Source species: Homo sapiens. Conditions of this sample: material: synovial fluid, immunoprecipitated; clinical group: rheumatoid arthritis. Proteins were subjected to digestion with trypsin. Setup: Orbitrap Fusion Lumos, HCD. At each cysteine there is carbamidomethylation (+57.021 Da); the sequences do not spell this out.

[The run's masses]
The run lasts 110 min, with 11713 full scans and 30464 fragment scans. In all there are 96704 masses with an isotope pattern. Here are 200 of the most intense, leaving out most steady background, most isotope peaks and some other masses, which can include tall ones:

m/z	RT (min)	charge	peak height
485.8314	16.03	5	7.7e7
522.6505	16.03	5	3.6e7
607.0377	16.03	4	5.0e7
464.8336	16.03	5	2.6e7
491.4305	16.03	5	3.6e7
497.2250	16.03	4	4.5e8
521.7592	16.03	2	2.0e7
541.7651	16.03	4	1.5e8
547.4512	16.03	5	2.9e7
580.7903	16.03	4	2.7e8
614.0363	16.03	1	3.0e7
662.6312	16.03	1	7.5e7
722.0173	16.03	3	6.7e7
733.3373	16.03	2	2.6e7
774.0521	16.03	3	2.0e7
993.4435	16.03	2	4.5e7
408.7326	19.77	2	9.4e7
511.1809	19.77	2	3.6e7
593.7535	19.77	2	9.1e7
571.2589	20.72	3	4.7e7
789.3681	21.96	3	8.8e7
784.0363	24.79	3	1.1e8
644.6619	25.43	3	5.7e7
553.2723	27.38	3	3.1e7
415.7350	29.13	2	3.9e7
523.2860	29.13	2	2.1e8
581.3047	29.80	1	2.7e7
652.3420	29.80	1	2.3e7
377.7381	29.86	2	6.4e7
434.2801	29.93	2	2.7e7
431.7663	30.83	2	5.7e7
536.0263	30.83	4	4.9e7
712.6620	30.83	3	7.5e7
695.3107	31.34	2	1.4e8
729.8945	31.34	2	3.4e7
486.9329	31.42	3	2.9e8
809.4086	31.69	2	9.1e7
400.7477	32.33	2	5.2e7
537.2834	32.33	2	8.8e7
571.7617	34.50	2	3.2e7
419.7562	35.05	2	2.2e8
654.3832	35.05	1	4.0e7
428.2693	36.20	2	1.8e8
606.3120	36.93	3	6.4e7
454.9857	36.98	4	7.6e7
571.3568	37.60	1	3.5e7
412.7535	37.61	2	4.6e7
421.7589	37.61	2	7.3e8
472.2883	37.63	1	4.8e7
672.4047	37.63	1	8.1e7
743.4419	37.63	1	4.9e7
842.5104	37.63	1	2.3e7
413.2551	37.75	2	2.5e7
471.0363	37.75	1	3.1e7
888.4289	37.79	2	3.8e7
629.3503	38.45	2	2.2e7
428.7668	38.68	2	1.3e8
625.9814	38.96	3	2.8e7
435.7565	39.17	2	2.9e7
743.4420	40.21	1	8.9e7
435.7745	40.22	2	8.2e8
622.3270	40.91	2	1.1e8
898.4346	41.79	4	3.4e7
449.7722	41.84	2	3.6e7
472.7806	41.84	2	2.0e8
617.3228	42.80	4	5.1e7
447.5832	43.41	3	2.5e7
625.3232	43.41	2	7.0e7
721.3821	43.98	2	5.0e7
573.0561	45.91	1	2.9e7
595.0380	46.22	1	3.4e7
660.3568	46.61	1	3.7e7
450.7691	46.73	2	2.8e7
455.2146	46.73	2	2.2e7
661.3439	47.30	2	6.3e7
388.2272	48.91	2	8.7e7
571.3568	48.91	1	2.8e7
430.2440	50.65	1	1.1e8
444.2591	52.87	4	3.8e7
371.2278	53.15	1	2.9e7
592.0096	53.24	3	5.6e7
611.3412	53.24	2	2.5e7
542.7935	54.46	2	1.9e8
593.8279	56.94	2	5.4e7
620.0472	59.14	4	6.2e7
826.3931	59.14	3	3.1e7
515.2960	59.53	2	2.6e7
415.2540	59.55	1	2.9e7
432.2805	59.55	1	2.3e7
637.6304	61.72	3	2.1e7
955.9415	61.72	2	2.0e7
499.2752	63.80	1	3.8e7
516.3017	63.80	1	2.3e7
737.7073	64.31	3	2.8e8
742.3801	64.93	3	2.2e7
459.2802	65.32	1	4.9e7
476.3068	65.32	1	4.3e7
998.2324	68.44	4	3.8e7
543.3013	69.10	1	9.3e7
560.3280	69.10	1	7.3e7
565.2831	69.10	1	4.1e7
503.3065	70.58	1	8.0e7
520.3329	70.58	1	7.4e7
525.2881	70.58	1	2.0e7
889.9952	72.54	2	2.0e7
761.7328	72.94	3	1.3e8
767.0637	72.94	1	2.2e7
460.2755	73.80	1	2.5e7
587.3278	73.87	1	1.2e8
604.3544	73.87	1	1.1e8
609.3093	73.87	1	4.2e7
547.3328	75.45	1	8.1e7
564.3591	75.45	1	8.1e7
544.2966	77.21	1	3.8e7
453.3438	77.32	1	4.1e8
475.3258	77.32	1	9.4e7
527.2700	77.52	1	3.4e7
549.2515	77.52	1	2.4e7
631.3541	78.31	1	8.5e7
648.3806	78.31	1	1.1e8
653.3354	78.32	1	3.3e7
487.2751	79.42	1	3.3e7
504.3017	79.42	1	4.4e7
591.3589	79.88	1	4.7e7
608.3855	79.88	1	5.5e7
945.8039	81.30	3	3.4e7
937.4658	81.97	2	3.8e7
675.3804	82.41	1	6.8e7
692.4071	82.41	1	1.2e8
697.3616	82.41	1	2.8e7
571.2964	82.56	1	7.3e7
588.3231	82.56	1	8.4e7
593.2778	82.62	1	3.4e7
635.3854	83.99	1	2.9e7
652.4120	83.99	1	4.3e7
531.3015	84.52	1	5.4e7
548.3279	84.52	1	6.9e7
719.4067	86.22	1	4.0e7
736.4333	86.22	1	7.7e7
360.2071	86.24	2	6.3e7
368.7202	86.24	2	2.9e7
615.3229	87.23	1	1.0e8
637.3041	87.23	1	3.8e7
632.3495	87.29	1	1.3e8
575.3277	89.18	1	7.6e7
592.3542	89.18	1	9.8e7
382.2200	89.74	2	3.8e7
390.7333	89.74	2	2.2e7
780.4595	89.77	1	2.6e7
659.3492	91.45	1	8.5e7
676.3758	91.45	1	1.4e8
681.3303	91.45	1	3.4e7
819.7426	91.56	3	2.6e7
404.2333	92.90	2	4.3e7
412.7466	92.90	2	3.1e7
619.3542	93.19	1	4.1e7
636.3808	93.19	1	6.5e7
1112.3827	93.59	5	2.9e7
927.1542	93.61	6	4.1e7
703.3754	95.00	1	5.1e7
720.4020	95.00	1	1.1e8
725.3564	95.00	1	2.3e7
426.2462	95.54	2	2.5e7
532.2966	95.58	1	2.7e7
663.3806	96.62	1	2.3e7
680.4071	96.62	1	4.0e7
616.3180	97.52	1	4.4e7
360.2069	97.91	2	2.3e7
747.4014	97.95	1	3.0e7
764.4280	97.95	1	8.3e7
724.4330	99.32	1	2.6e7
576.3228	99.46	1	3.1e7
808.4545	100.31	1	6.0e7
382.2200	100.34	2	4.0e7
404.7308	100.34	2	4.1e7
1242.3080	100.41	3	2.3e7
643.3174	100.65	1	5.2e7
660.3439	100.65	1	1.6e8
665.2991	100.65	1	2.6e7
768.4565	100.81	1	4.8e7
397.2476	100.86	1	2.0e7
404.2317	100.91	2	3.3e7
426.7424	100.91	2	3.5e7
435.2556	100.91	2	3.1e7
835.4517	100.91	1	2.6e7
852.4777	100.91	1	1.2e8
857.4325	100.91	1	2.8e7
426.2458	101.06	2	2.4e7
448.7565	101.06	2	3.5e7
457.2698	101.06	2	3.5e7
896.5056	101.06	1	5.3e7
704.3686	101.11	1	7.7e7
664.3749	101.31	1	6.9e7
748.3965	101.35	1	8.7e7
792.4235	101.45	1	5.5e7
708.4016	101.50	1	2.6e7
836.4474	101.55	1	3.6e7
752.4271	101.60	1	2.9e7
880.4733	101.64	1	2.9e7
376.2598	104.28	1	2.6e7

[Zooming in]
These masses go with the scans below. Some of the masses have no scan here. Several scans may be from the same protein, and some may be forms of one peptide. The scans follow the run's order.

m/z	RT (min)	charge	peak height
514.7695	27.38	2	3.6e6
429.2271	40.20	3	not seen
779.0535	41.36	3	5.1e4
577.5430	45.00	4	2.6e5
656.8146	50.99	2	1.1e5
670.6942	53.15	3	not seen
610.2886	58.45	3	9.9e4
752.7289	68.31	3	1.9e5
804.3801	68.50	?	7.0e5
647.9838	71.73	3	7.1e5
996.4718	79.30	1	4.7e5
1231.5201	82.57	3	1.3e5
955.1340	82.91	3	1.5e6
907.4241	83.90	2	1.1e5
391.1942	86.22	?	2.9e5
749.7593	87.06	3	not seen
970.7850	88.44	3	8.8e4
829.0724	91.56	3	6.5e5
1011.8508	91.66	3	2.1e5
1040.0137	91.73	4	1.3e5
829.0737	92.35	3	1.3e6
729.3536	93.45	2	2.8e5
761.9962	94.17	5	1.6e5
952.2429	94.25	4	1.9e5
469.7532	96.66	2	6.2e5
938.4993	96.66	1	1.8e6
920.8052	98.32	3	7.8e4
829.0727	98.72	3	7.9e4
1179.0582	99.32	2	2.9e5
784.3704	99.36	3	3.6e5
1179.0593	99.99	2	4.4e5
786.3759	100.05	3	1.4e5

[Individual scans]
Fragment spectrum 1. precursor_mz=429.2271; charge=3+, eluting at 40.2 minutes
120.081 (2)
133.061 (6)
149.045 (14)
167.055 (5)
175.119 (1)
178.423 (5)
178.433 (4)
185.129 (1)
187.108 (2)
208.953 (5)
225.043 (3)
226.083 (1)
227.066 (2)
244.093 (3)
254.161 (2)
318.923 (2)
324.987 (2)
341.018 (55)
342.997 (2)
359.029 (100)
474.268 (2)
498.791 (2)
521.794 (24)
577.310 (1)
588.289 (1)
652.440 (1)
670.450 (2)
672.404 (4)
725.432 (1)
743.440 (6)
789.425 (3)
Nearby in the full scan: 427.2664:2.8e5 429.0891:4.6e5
Likeliest peptide: DQPRPAFS(fo)AIR
Estimated confidence: uncertain, 40%
Close rivals: none
Source protein: Complement C1q subcomponent subunit A (C1QA, P02745), if the peptide is right
Annotated peaks:
imm F 120.08
y1 175.12
b2-H2O 226.08
b2-NH3 227.07
b2 244.09
y4 474.27
y9^2 521.79
y10-NH3^2 577.31
y7 789.43

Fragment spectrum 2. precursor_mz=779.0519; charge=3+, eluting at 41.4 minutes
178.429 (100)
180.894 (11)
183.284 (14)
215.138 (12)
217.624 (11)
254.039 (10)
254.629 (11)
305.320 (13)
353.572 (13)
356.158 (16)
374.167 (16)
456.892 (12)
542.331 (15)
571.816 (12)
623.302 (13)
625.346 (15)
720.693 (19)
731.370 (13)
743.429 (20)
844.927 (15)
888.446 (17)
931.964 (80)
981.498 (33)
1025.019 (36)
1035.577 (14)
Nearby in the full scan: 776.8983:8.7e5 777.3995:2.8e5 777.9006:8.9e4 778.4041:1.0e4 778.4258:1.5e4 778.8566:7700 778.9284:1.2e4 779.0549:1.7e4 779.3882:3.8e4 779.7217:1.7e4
Likeliest peptide: ASQSVSSNLAW(diox)YQQKPGQAPR
Estimated confidence: outside chance, 35%
Close rivals: none
Source protein: Immunoglobulin kappa variable 3D-15 (IGKV3D-15, A0A087WSY6) (or a close relative), if the peptide is right
Annotated peaks:
b4-H2O 356.16
b4 374.17
y6 625.35
y12^2 731.37
y14^2 844.93
y15^2 888.45
y16^2 931.96
y17^2 981.50
y18^2 1025.02

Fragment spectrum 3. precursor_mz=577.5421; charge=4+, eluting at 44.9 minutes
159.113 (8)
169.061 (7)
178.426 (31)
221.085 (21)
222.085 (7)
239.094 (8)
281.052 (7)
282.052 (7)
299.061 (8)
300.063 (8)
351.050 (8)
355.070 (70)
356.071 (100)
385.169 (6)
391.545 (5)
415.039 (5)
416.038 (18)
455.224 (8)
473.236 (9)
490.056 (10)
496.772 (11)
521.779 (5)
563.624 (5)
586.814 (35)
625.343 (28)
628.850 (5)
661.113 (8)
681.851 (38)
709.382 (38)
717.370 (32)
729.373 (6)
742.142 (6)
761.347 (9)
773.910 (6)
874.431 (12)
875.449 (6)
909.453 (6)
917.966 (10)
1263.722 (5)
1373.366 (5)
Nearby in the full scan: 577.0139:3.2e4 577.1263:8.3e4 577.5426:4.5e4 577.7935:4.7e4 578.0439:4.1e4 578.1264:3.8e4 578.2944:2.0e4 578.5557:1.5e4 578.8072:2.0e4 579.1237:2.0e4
Likeliest peptide: ASQSVSSNLAW(kyn)YQQKPGQAPR
Estimated confidence: uncertain, 40%
Close rivals: none
Source protein: Immunoglobulin kappa variable 3D-15 (IGKV3D-15, A0A087WSY6) (or a close relative), if the peptide is right
Annotated peaks:
y10^3 391.55
b5-H2O 455.22
b5 473.24
y9-NH3^2 496.77
y10^2 586.81
y6 625.34
y11^2 681.85
y12^2 717.37
b8 761.35
y13^2 773.91
b9 874.43
y16-NH3^2 909.45
y16^2 917.97

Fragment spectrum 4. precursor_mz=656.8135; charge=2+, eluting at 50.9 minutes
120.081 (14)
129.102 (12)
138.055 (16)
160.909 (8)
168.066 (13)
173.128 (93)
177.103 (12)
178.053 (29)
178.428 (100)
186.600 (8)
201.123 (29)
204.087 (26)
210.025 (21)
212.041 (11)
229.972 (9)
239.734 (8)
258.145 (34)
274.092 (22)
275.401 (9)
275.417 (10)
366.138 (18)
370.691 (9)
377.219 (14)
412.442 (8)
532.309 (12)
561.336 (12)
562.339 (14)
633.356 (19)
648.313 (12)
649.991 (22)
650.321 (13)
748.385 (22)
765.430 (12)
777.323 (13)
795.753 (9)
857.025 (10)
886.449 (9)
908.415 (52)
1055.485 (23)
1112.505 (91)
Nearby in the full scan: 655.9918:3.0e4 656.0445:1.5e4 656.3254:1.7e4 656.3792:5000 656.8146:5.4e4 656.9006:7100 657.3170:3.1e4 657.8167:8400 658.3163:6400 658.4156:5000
Likeliest peptide: SLGFCDTTNKGL
Estimated confidence: secure, 99%
Close rivals: none
Source protein: Complement C1q subcomponent subunit A (C1QA, P02745)
Annotated peaks:
imm F 120.08
a2 173.13
b2 201.12
b3 258.15
y5 532.31
y6 633.36
y7 748.39
y8 908.42
y9 1055.49
y10 1112.51

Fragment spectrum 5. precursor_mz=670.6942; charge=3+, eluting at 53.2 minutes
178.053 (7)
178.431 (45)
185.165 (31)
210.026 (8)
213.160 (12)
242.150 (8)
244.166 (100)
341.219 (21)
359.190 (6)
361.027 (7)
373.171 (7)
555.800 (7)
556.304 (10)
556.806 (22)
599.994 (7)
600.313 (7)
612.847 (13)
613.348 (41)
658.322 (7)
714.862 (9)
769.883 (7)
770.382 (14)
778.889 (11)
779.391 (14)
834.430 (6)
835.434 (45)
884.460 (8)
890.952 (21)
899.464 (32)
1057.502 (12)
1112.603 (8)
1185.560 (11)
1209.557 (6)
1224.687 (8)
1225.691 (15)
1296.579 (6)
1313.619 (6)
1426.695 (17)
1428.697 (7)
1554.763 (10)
Likeliest peptide: VLQLQQGDQVWVEKDPK
Estimated confidence: probable, 90%
Close rivals: none
Source protein: Complement C1q subcomponent subunit A (C1QA, P02745)
Annotated peaks:
a2 185.17
b2 213.16
int. LQ 242.15
y2 244.17
b3 341.22
y3 359.19
int. EKD 373.17
y9-H2O^2 555.80
y12^2 714.86
y13-H2O^2 769.88
y13-NH3^2 770.38
y13^2 778.89
y13^2+i 779.39
y14^2 835.43
y7-NH3 884.46
y15-NH3^2 890.95
y15^2 899.46
y12 1428.70

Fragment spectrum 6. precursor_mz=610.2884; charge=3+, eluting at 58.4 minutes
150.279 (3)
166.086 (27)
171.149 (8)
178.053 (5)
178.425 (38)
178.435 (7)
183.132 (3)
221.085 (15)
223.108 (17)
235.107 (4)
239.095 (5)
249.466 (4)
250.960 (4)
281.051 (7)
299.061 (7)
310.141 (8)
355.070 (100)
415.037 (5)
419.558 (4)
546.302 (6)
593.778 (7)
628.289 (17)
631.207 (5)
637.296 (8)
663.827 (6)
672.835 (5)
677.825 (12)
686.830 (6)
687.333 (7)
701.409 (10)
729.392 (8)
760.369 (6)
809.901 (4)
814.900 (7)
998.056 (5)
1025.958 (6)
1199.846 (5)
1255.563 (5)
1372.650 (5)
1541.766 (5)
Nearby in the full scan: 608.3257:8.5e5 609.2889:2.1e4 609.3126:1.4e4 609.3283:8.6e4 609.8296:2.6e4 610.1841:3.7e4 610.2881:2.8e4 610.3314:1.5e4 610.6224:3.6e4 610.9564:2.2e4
Likeliest peptide: KGHIYQGSEADSVFSGF
Estimated confidence: probable, 90%
Close rivals: none
Source protein: Complement C1q subcomponent subunit A (C1QA, P02745)
Annotated peaks:
y1 166.09
y2 223.11
y3 310.14
b11^2 593.78
b12-H2O^2 628.29
b12^2 637.30
b13-H2O^2 677.83
b13^2 686.83
b13^2+i 687.33
b14^2 760.37
b12-H2O 1255.56
b13 1372.65

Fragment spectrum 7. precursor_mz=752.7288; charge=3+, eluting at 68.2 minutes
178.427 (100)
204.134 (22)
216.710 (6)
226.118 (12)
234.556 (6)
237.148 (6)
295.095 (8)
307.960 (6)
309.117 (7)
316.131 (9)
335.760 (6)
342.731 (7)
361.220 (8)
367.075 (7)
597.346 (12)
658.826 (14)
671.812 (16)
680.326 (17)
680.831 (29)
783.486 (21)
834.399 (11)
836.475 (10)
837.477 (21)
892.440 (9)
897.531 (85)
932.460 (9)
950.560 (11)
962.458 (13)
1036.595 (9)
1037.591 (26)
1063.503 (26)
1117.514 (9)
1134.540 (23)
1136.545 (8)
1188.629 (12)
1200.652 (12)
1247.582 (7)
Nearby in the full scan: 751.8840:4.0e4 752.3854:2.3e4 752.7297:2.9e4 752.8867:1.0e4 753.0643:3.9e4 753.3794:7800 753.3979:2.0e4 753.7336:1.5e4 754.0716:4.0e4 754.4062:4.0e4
Likeliest peptide: FVRLPVANPQACENWLR(cit)GK
Estimated confidence: uncertain, 40%
Close rivals: none
Source protein: Complement C1r subcomponent (C1R, P00736), if the peptide is right
Annotated peaks:
y2 204.13
y3 361.22
b11^2 597.35
y11-NH3^2 671.81
y11^2 680.33
b7 783.49
b8 897.53
y8 1063.50
y9-NH3 1117.51
y9 1134.54

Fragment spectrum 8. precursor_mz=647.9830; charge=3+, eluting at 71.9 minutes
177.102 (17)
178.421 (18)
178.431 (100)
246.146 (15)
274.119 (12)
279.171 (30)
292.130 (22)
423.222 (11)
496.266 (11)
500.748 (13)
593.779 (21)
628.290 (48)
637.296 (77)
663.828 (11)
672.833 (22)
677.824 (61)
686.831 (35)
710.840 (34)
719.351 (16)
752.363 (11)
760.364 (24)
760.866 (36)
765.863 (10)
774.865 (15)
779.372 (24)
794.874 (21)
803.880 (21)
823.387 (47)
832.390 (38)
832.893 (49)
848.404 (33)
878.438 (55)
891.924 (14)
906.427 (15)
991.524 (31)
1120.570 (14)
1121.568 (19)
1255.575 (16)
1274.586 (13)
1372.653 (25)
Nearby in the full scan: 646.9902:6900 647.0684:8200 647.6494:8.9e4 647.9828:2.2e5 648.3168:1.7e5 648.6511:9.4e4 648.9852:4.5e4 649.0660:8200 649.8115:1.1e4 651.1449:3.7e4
Compared with scan 6, the neutral mass is about 113.08 Da heavier. Shared peaks include that scan's b11^2, b12^2, b13, b13^2 and b14^2. Moved by the same mass: scan 6's y1 to 279.17 (y2 here), y3 to 423.22 (y4 here).
Likeliest peptide: KGHIYQGSEADSVFSGFL
Estimated confidence: probable, 90%
Close rivals: none
Source protein: Complement C1q subcomponent subunit A (C1QA, P02745)
Annotated peaks:
y2 279.17
int. YQ 292.13
y4 423.22
b9^2 500.75
b11^2 593.78
b12-H2O^2 628.29
b12^2 637.30
b13-H2O^2 677.82
b13^2 686.83
b14^2 760.36
b14^2+i 760.87
b15-H2O^2 794.87
b15^2 803.88
b16-H2O^2 823.39
b16^2 832.39
b16^2+i 832.89
b12-H2O 1255.58
b13 1372.65

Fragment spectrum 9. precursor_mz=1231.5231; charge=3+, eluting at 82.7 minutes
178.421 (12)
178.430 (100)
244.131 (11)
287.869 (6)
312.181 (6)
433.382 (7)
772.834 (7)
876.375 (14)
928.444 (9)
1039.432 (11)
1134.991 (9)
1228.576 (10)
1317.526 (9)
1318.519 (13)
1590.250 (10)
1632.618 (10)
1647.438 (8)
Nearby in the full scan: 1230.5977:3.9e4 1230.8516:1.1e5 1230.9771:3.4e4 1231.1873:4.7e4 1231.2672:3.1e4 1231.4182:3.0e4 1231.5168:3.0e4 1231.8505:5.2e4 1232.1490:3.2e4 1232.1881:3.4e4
Likeliest peptide: no peptide assigned

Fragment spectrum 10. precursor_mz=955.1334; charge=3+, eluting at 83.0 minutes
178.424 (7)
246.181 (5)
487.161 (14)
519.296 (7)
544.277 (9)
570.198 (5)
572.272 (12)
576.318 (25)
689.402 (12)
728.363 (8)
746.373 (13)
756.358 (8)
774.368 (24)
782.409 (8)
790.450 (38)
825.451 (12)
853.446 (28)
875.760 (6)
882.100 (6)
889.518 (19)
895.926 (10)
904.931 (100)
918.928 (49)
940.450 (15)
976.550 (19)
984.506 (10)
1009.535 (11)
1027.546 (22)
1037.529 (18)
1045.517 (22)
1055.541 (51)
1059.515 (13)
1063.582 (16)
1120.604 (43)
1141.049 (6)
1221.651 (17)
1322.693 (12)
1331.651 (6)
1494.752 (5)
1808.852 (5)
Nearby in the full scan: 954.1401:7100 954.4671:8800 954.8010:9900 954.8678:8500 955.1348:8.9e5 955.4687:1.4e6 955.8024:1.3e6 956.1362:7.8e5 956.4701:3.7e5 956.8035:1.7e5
Likeliest peptide: TTPPS(fo)VYPLAPGCGDTTGSSVTLGCLVK
Estimated confidence: outside chance, 30%
Close rivals: T(fo)TPPSVYPLAPGCGDTTGSSVTLGCLVK, outside chance, 20%; TT(fo)PPSVYPLAPGCGDTTGSSVTLGCLVK, outside chance, 20%; (fo)-TTPPSVYPLAPGCGDTTGSSVTLGCLVK, outside chance, 5%
The fragments leave the site open.
Annotated peaks for the leading candidate:
y2 246.18
int. PGCGD 487.16
y4 519.30
int. PPS(fo)VY 572.27
y5 576.32
y6 689.40
a7 746.37
b7-H2O 756.36
b7 774.37
y7 790.45
y8 889.52
y18-H2O^2 895.93
y18^2 904.93
y19^2 940.45
y9 976.55
b9 984.51
a10 1027.55
b10-H2O 1037.53
y21^2 1045.52
b10 1055.54
y10 1063.58
y11 1120.60
y12 1221.65
y13 1322.69
y15 1494.75
y18 1808.85

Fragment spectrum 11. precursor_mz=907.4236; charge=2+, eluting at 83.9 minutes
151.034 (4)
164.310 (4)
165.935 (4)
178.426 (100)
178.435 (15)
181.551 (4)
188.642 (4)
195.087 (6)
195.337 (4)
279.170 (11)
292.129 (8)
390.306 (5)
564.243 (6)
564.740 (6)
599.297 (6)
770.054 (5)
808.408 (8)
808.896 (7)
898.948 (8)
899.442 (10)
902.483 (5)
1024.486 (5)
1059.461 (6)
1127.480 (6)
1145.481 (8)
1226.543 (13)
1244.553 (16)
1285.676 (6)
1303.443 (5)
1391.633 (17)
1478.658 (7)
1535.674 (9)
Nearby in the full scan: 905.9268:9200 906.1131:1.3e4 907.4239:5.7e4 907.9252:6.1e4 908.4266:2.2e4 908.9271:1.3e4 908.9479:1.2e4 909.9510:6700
Likeliest peptide: GHIYQGSEADSVFSGFL
Estimated confidence: probable, 90%
Close rivals: none
Source protein: Complement C1q subcomponent subunit A (C1QA, P02745)
Annotated peaks:
b2 195.09
y2 279.17
int. FSG 292.13
b11-H2O^2 564.24
b11-NH3^2 564.74
b5 599.30
b11-H2O 1127.48
b11 1145.48
b12-H2O 1226.54
b12 1244.55
b13 1391.63
b14 1478.66
b15 1535.67

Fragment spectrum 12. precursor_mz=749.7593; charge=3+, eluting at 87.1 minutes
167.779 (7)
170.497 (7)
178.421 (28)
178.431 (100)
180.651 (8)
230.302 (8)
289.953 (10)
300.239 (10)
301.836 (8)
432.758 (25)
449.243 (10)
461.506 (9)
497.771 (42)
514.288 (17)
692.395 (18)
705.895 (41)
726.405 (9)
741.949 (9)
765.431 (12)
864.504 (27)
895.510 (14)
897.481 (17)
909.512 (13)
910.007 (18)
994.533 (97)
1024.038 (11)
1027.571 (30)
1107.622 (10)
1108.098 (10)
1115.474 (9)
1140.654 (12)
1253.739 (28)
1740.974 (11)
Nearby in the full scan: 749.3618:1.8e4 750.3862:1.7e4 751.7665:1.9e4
Likeliest peptide: none found

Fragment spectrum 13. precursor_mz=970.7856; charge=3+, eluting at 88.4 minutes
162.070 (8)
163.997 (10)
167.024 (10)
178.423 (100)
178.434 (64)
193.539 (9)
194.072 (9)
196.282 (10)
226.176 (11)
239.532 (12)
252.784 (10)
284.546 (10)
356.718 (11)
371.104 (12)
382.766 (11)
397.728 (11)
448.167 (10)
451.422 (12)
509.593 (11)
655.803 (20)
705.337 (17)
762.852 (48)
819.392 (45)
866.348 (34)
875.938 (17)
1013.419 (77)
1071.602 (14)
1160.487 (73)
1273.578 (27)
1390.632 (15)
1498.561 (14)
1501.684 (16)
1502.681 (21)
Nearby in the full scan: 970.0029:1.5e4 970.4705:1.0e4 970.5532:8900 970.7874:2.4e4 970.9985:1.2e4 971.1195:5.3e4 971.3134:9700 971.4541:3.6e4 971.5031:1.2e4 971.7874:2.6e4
Likeliest peptide: QRPPDLDTS(fo)SNAVDLLFFTDESGDSR
Estimated confidence: outside chance, 15%
Close rivals: QRPPDLDTSS(fo)NAVDLLFFTDESGDSR, outside chance, 15%; QRPPDLDT(fo)SSNAVDLLFFTDESGDSR, outside chance, 5%
The fragments leave the site open.
Source protein: Complement C1r subcomponent (C1R, P00736), if the peptide is right
Annotated peaks for the leading candidate:
b12^2 655.80
b13^2 705.34
b14^2 762.85
b15^2 819.39
y8 866.35
b16^2 875.94
y9 1013.42
y10 1160.49
y11 1273.58
y13 1501.68
y13+i 1502.68

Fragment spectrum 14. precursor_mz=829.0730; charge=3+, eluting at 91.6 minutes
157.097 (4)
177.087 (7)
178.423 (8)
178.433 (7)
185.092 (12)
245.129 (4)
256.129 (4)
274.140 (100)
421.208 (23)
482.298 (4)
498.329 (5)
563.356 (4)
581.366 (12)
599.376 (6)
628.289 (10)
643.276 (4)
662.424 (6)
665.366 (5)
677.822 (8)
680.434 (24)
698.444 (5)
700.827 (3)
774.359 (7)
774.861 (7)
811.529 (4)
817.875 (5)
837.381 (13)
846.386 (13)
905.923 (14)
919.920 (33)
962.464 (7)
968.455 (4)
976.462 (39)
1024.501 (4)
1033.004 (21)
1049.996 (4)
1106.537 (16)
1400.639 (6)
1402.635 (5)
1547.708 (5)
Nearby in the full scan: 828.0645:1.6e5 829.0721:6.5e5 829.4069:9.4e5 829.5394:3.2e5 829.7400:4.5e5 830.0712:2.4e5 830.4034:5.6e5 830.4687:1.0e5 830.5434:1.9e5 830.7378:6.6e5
Likeliest peptide: KGHIYQGS(fo)EADSVFSGFLIFPSA
Estimated confidence: outside chance, 15%
Close rivals: KGHIYQGSEADS(fo)VFSGFLIFPSA, outside chance, 15%
The fragments leave the site open.
Source protein: Complement C1q subcomponent subunit A (C1QA, P02745), if the peptide is right
Annotated peaks for the leading candidate:
int. PS-CO 157.10
y2 177.09
int. PS 185.09
int. FP 245.13
y3-H2O 256.13
y3 274.14
y4 421.21
b13^2 700.83
b14^2 774.36
b14^2+i 774.86
b15^2 817.88
b16-H2O^2 837.38
b16^2 846.39
b17^2 919.92
b18^2 976.46
b19^2 1033.00
b20^2 1106.54
b13 1400.64
b14 1547.71

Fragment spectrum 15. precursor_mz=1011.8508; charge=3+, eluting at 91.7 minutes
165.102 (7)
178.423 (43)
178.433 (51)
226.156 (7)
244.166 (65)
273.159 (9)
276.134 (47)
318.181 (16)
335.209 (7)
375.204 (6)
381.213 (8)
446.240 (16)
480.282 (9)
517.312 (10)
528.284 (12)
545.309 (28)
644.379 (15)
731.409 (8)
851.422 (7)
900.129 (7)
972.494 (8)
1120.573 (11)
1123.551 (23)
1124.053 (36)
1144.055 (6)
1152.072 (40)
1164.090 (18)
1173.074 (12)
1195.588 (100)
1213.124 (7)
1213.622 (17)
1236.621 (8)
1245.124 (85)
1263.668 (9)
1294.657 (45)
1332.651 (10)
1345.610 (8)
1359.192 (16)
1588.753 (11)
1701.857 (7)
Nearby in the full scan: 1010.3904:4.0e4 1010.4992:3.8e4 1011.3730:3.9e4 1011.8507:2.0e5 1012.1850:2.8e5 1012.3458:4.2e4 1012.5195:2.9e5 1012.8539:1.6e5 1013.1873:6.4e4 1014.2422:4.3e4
Likeliest peptide: GLFQVVSGGM(ox)VLQLQQGDQVW(diox)VEKDPK
Estimated confidence: outside chance, 35%
Close rivals: none
Source protein: Complement C1q subcomponent subunit A (C1QA, P02745), if the peptide is right
Annotated peaks:
y2-H2O 226.16
y2 244.17
int. FQ 276.13
b3 318.18
int. FQV 375.20
b4 446.24
a5 517.31
b5-NH3 528.28
b5 545.31
b6 644.38
b7 731.41
y14^2 851.42
y19^2 1123.55
y19^2+i 1124.05
y20^2 1152.07
y21^2 1195.59
y22-CH4SO^2 1213.12
y22-CH4SO^2+i 1213.62
y22^2 1245.12
y23^2 1294.66
y11 1332.65
y13 1588.75
y14 1701.86

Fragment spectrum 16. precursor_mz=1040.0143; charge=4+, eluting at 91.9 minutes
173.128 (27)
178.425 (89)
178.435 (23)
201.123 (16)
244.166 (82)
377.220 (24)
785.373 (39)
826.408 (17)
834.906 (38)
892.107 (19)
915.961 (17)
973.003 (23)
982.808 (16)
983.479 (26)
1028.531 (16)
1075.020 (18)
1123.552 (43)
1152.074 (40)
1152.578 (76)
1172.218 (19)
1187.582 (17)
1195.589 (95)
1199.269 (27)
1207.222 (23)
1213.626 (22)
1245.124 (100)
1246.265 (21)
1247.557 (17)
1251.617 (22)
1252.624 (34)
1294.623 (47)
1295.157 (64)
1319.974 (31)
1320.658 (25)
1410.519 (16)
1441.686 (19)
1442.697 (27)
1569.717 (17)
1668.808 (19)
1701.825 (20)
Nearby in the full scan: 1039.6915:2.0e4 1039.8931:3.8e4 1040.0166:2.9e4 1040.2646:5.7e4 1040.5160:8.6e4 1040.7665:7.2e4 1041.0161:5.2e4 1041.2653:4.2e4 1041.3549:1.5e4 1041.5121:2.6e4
Likeliest peptide: SLGFCDTTNKGLFQVVSGGM(ox)VLQLQQGDQVW(diox)VEKDPK
Estimated confidence: outside chance, 35%
Close rivals: none
Source protein: Complement C1q subcomponent subunit A (C1QA, P02745), if the peptide is right
Annotated peaks:
a2 173.13
b2 201.12
y2 244.17
b14^2 785.37
b15^2 834.91
y19^2 1123.55
y20^2 1152.07
y20^2+i 1152.58
y21^2 1195.59
y22^2 1245.12
y33^3 1251.62
b12 1294.62
b13 1441.69
y12-H2O 1442.70
b15 1668.81

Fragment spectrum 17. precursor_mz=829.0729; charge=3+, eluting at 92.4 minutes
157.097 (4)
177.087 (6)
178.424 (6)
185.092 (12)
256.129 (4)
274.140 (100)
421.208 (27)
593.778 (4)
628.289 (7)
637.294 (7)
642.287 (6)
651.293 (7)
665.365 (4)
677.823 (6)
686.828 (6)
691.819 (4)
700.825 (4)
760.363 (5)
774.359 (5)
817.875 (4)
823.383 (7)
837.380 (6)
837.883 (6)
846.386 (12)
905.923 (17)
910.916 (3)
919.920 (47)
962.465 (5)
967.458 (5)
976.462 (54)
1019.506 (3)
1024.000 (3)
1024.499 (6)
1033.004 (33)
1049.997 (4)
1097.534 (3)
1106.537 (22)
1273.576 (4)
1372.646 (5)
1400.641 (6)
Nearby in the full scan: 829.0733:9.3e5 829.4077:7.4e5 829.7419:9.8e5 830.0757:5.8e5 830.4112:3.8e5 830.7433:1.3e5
Relative to scan 8, this peptide measures about 543.27 Da heavier. Shared peaks include scan 8's b11^2, b12^2, b13, b13^2 and b14^2.
Likeliest peptide: KGHIYQGSEADSVFS(fo)GFLIFPSA
Estimated confidence: favoured, 80%
Close rivals: KGHIYQGSEADS(fo)VFSGFLIFPSA, outside chance, 5%
The fragments leave the site open.
Source protein: Complement C1q subcomponent subunit A (C1QA, P02745)
Annotated peaks for the leading candidate:
int. PS-CO 157.10
y2 177.09
int. PS 185.09
y3-H2O 256.13
y3 274.14
y4 421.21
b11^2 593.78
b12-H2O^2 628.29
b12^2 637.29
b13-H2O^2 677.82
b13^2 686.83
b14^2 760.36
b15^2 817.88
b16-H2O^2 837.38
b16-H2O^2+i 837.88
b16^2 846.39
b17-H2O^2 910.92
b17^2 919.92
b18-H2O^2 967.46
b18^2 976.46
b19-H2O^2 1024.00
b19-NH3^2 1024.50
b19^2 1033.00
b20-H2O^2 1097.53
b20^2 1106.54
b12 1273.58
b13 1372.65

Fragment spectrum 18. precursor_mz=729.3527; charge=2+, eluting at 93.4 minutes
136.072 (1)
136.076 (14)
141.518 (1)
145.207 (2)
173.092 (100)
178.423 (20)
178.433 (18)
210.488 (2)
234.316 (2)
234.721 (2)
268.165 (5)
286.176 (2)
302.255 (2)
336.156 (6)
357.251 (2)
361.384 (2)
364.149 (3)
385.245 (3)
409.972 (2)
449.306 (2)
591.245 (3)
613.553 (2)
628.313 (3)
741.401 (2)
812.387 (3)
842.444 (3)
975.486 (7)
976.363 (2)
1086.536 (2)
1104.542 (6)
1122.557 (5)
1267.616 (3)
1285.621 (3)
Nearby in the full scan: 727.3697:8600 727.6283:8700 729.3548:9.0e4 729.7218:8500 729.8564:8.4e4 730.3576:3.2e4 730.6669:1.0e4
Likeliest peptide: ATLVCTITDFYPG
Estimated confidence: secure, 99%
Close rivals: none
Annotated peaks:
imm Y 136.08
b2 173.09
b3-H2O 268.17
b3 286.18
y3 336.16
a4 357.25
int. TDF 364.15
b4 385.25
b6-H2O 628.31
b7-H2O 741.40
y7 812.39
b8-H2O 842.44
b9 975.49
b10-H2O 1104.54
b10 1122.56
b11-H2O 1267.62
b11 1285.62

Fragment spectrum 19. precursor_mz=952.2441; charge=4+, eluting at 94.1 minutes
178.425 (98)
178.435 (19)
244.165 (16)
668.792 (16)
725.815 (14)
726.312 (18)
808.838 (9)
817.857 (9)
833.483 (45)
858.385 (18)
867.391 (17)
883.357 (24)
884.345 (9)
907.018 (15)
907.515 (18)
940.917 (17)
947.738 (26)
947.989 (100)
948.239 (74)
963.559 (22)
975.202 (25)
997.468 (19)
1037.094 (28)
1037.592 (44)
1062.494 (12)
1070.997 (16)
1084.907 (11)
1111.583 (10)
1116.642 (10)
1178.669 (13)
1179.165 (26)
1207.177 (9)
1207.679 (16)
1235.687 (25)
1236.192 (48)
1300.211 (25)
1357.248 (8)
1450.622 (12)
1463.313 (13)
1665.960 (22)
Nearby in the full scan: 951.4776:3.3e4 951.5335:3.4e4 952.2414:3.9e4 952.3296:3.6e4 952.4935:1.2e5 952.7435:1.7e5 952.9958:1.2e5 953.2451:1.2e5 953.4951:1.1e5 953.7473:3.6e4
Likeliest peptide: ECHKCPAPNLEGGPSVFIFPPNIKDVLMISLTPK
Estimated confidence: probable, 90%
Close rivals: none
Annotated peaks:
y2 244.17
b11^2 668.79
b13^2 725.82
b13^2+i 726.31
b15^2 817.86
y15^2 833.48
b16-H2O^2 858.39
b16^2 867.39
b7 883.36
y16^2 907.02
y16^2+i 907.52
b17^2 940.92
prec-H2O^4 947.74
prec-NH3^4 947.99
prec-NH3^4+i 948.24
y17^2 963.56
y27^3 975.20
b18^2 997.47
y18^2 1037.09
y18^2+i 1037.59
b19-NH3^2 1062.49
b19^2 1071.00
y10 1116.64
y21^2 1178.67
y21^2+i 1179.17
y22^2 1207.18
y22^2+i 1207.68
y23^2 1235.69
y23^2+i 1236.19
y24^2 1300.21
b13 1450.62
y15 1665.96

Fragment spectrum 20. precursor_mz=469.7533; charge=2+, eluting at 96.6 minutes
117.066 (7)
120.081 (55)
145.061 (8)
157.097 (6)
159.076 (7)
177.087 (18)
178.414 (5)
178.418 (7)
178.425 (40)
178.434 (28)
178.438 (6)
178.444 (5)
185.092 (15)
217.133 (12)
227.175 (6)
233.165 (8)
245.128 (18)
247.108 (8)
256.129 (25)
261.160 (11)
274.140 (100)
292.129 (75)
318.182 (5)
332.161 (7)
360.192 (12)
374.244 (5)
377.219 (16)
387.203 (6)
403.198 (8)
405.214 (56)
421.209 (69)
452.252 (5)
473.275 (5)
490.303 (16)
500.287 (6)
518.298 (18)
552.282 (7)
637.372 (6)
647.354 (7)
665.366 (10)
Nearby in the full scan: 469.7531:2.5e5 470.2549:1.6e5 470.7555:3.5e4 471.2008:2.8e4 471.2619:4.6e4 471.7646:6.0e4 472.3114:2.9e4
Likeliest peptide: SGFLIFPSA
Estimated confidence: secure, 99%
Close rivals: none
Source protein: Complement C1q subcomponent subunit A (C1QA, P02745)
Annotated peaks:
a2 117.07
imm F 120.08
b2 145.06
int. PS-CO 157.10
y2-H2O 159.08
y2 177.09
int. PS 185.09
int. FP-CO 217.13
int. LI 227.18
int. FL-CO 233.17
int. FP 245.13
y3-H2O 256.13
int. FL 261.16
y3 274.14
b3 292.13
int. GFL 318.18
int. FPS 332.16
int. FLI 374.24
a4 377.22
b4-H2O 387.20
y4-H2O 403.20
b4 405.21
y4 421.21
a5 490.30
b5-H2O 500.29
b5 518.30
a6 637.37
b6-H2O 647.35
b6 665.37

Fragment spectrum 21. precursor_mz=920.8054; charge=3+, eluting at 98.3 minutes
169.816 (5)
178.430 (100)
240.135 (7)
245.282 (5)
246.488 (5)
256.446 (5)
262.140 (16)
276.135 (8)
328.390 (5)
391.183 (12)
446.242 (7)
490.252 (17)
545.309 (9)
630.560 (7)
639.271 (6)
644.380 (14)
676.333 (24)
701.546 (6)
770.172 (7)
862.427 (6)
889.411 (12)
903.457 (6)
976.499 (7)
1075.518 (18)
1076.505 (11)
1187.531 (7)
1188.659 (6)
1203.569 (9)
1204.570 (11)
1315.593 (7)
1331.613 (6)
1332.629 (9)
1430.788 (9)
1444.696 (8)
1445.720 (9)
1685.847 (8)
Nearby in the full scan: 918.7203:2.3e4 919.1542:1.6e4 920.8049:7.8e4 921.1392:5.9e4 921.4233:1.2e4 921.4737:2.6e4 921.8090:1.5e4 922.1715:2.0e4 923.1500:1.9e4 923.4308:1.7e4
Likeliest peptide: GLFQVVSGGMVLQLQQGDQVWVEKD
Estimated confidence: secure, 99%
Close rivals: none
Source protein: Complement C1q subcomponent subunit A (C1QA, P02745)
Annotated peaks:
y2 262.14
int. FQ 276.14
y3 391.18
b4 446.24
y4 490.25
b5 545.31
b6 644.38
y5 676.33
y7 903.46
b10 976.50
y9 1075.52
b12 1188.66
y10 1203.57
y10+i 1204.57
y11 1331.61
y12 1444.70
y14 1685.85

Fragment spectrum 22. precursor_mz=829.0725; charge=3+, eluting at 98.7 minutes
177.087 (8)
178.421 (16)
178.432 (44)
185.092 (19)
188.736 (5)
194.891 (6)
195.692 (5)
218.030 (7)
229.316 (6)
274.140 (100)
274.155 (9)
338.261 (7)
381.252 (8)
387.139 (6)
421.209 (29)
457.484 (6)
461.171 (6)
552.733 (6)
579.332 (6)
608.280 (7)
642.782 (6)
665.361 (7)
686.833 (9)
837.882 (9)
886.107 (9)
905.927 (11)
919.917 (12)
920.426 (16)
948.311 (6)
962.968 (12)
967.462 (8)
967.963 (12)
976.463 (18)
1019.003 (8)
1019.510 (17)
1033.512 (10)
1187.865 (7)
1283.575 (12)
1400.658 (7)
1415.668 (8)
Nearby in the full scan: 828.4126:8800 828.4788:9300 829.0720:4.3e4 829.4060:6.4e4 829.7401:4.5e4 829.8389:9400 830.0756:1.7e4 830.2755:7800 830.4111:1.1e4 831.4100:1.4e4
Likeliest peptide: KGHIYQGS(fo)EADSVFSGFLIFPSA
Estimated confidence: outside chance, 10%
Close rivals: KGHIYQGSEADS(fo)VFSGFLIFPSA, outside chance, 10%; KGHIYQGSEADSVFS(fo)GFLIFPSA, outside chance, 10%
The fragments leave the site open.
Source protein: Complement C1q subcomponent subunit A (C1QA, P02745), if the peptide is right
Annotated peaks for the leading candidate:
y2 177.09
int. PS 185.09
y3 274.14
y4 421.21
b12-NH3^2 642.78
b16-NH3^2 837.88
b17^2 919.92
b17^2+i 920.43
b18-H2O^2 967.46
b18-H2O^2+i 967.96
b18^2 976.46
b12-H2O 1283.58
b13 1400.66

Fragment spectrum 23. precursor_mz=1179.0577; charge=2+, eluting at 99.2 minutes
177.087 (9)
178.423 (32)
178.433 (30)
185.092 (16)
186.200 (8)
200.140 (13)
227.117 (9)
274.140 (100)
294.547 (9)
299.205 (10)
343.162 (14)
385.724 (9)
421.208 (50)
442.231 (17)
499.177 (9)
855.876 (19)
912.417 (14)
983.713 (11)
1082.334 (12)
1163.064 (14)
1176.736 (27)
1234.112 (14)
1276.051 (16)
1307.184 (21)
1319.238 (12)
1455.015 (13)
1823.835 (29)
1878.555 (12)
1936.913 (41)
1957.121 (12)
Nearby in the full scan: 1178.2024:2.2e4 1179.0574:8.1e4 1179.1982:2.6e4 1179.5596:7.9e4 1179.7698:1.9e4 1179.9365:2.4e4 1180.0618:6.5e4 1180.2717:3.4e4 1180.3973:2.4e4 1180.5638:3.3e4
Likeliest peptide: GHIYQGS(fo)EADSVFSGFLIFPSA
Estimated confidence: outside chance, 10%
Close rivals: GHIYQGSEADS(fo)VFSGFLIFPSA, outside chance, 10%; GHIYQGSEADSVFS(fo)GFLIFPSA, outside chance, 10%
The fragments leave the site open.
Source protein: Complement C1q subcomponent subunit A (C1QA, P02745), if the peptide is right
Annotated peaks for the leading candidate:
y2 177.09
int. PS 185.09
y3 274.14
y4 421.21
b16^2 855.88
b17^2 912.42
b17 1823.84
b18 1936.91

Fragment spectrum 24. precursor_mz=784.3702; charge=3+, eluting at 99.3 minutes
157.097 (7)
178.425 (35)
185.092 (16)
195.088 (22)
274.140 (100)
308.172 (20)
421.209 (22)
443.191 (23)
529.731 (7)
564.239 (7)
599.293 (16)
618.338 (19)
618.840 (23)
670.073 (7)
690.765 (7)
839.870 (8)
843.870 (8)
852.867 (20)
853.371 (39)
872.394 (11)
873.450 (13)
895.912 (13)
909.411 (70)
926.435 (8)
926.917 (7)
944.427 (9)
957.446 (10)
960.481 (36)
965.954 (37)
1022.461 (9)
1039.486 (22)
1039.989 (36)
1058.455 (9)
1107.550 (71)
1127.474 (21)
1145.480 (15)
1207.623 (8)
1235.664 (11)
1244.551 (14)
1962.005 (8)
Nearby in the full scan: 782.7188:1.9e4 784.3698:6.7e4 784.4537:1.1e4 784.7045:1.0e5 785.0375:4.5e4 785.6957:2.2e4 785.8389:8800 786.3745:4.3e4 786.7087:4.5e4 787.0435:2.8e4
Likeliest peptide: no confident match

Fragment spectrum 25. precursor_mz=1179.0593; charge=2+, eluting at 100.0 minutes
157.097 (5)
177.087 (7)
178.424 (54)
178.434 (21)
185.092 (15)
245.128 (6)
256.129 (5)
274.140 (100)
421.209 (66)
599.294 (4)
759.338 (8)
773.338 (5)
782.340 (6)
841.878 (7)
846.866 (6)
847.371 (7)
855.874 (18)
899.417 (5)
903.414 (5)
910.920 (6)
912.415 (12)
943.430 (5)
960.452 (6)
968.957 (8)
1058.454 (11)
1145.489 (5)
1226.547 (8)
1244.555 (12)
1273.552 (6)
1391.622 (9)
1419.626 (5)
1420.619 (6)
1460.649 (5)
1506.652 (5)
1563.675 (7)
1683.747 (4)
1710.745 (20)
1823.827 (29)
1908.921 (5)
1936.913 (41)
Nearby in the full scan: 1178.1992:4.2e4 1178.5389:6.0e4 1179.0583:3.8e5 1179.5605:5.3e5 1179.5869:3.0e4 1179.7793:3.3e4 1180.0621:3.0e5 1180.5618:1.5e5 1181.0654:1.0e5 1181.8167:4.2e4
Relative to scan 11, this peptide measures about 543.27 Da heavier. Recurring here: scan 11's b5, b11, b12 and b13.
Likeliest peptide: GHIYQGSEADSVFS(fo)GFLIFPSA
Estimated confidence: probable, 90%
Close rivals: none
Source protein: Complement C1q subcomponent subunit A (C1QA, P02745)
Annotated peaks:
int. PS-CO 157.10
y2 177.09
int. PS 185.09
int. FP 245.13
y3-H2O 256.13
y3 274.14
y4 421.21
b5 599.29
b15-H2O^2 773.34
b15^2 782.34
b16-H2O^2 846.87
b16-H2O^2+i 847.37
b16^2 855.87
b17-H2O^2 903.41
b17^2 912.42
b9 943.43
b18-NH3^2 960.45
b18^2 968.96
b10 1058.45
b11 1145.49
b12-H2O 1226.55
b12 1244.56
b13 1391.62
b14 1506.65
b15 1563.68
b16 1710.75
b17 1823.83
a18 1908.92
b18 1936.91

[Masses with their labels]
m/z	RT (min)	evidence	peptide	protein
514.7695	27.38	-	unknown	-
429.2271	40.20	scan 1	DQPRPAFS(fo)AIR (only a guess)	C1QA, if the peptide is right
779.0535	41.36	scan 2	ASQSVSSNLAW(diox)YQQKPGQAPR (only a guess)	IGKV3D-15 (or a close relative), if the peptide is right
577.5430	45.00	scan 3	ASQSVSSNLAW(kyn)YQQKPGQAPR (only a guess)	IGKV3D-15 (or a close relative), if the peptide is right
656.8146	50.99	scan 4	SLGFCDTTNKGL	C1QA
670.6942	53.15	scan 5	VLQLQQGDQVWVEKDPK	C1QA
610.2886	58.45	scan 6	KGHIYQGSEADSVFSGF	C1QA
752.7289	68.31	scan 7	FVRLPVANPQACENWLR(cit)GK (only a guess)	C1R, if the peptide is right
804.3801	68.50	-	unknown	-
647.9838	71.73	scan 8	KGHIYQGSEADSVFSGFL	C1QA
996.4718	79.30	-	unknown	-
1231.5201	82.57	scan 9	unknown	-
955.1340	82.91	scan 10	TTPPS(fo)VYPLAPGCGDTTGSSVTLGCLVK (only a guess)	-
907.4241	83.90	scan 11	GHIYQGSEADSVFSGFL	C1QA
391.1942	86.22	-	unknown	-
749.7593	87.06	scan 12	unknown	-
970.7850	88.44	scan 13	QRPPDLDTS(fo)SNAVDLLFFTDESGDSR (only a guess)	C1R, if the peptide is right
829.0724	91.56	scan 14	KGHIYQGS(fo)EADSVFSGFLIFPSA (only a guess)	C1QA, if the peptide is right
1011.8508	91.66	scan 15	GLFQVVSGGM(ox)VLQLQQGDQVW(diox)VEKDPK (only a guess)	C1QA, if the peptide is right
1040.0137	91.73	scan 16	SLGFCDTTNKGLFQVVSGGM(ox)VLQLQQGDQVW(diox)VEKDPK (only a guess)	C1QA, if the peptide is right
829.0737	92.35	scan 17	KGHIYQGSEADSVFS(fo)GFLIFPSA (site uncertain)	C1QA
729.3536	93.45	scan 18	ATLVCTITDFYPG	-
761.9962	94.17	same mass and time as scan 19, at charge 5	ECHKCPAPNLEGGPSVFIFPPNIKDVLMISLTPK	-
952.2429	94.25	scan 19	ECHKCPAPNLEGGPSVFIFPPNIKDVLMISLTPK	-
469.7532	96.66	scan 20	SGFLIFPSA	C1QA
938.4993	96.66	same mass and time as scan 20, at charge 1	SGFLIFPSA	C1QA
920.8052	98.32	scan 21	GLFQVVSGGMVLQLQQGDQVWVEKD	C1QA
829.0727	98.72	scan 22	KGHIYQGS(fo)EADSVFSGFLIFPSA (only a guess)	C1QA, if the peptide is right
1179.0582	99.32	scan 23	GHIYQGS(fo)EADSVFSGFLIFPSA (only a guess)	C1QA, if the peptide is right
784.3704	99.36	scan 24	unknown	-
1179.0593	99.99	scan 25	GHIYQGSEADSVFS(fo)GFLIFPSA	C1QA
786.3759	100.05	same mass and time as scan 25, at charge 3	GHIYQGSEADSVFS(fo)GFLIFPSA	C1QA

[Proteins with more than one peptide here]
- Scans 4, 5, 6, 8, 11, 17, 20, 21 and 25: 9 peptides of Complement C1q subcomponent subunit A (C1QA, P02745). These scans cover residues 186-245 of its 245 residues. Scans 1, 14, 15, 16, 22 and 23 may belong here too.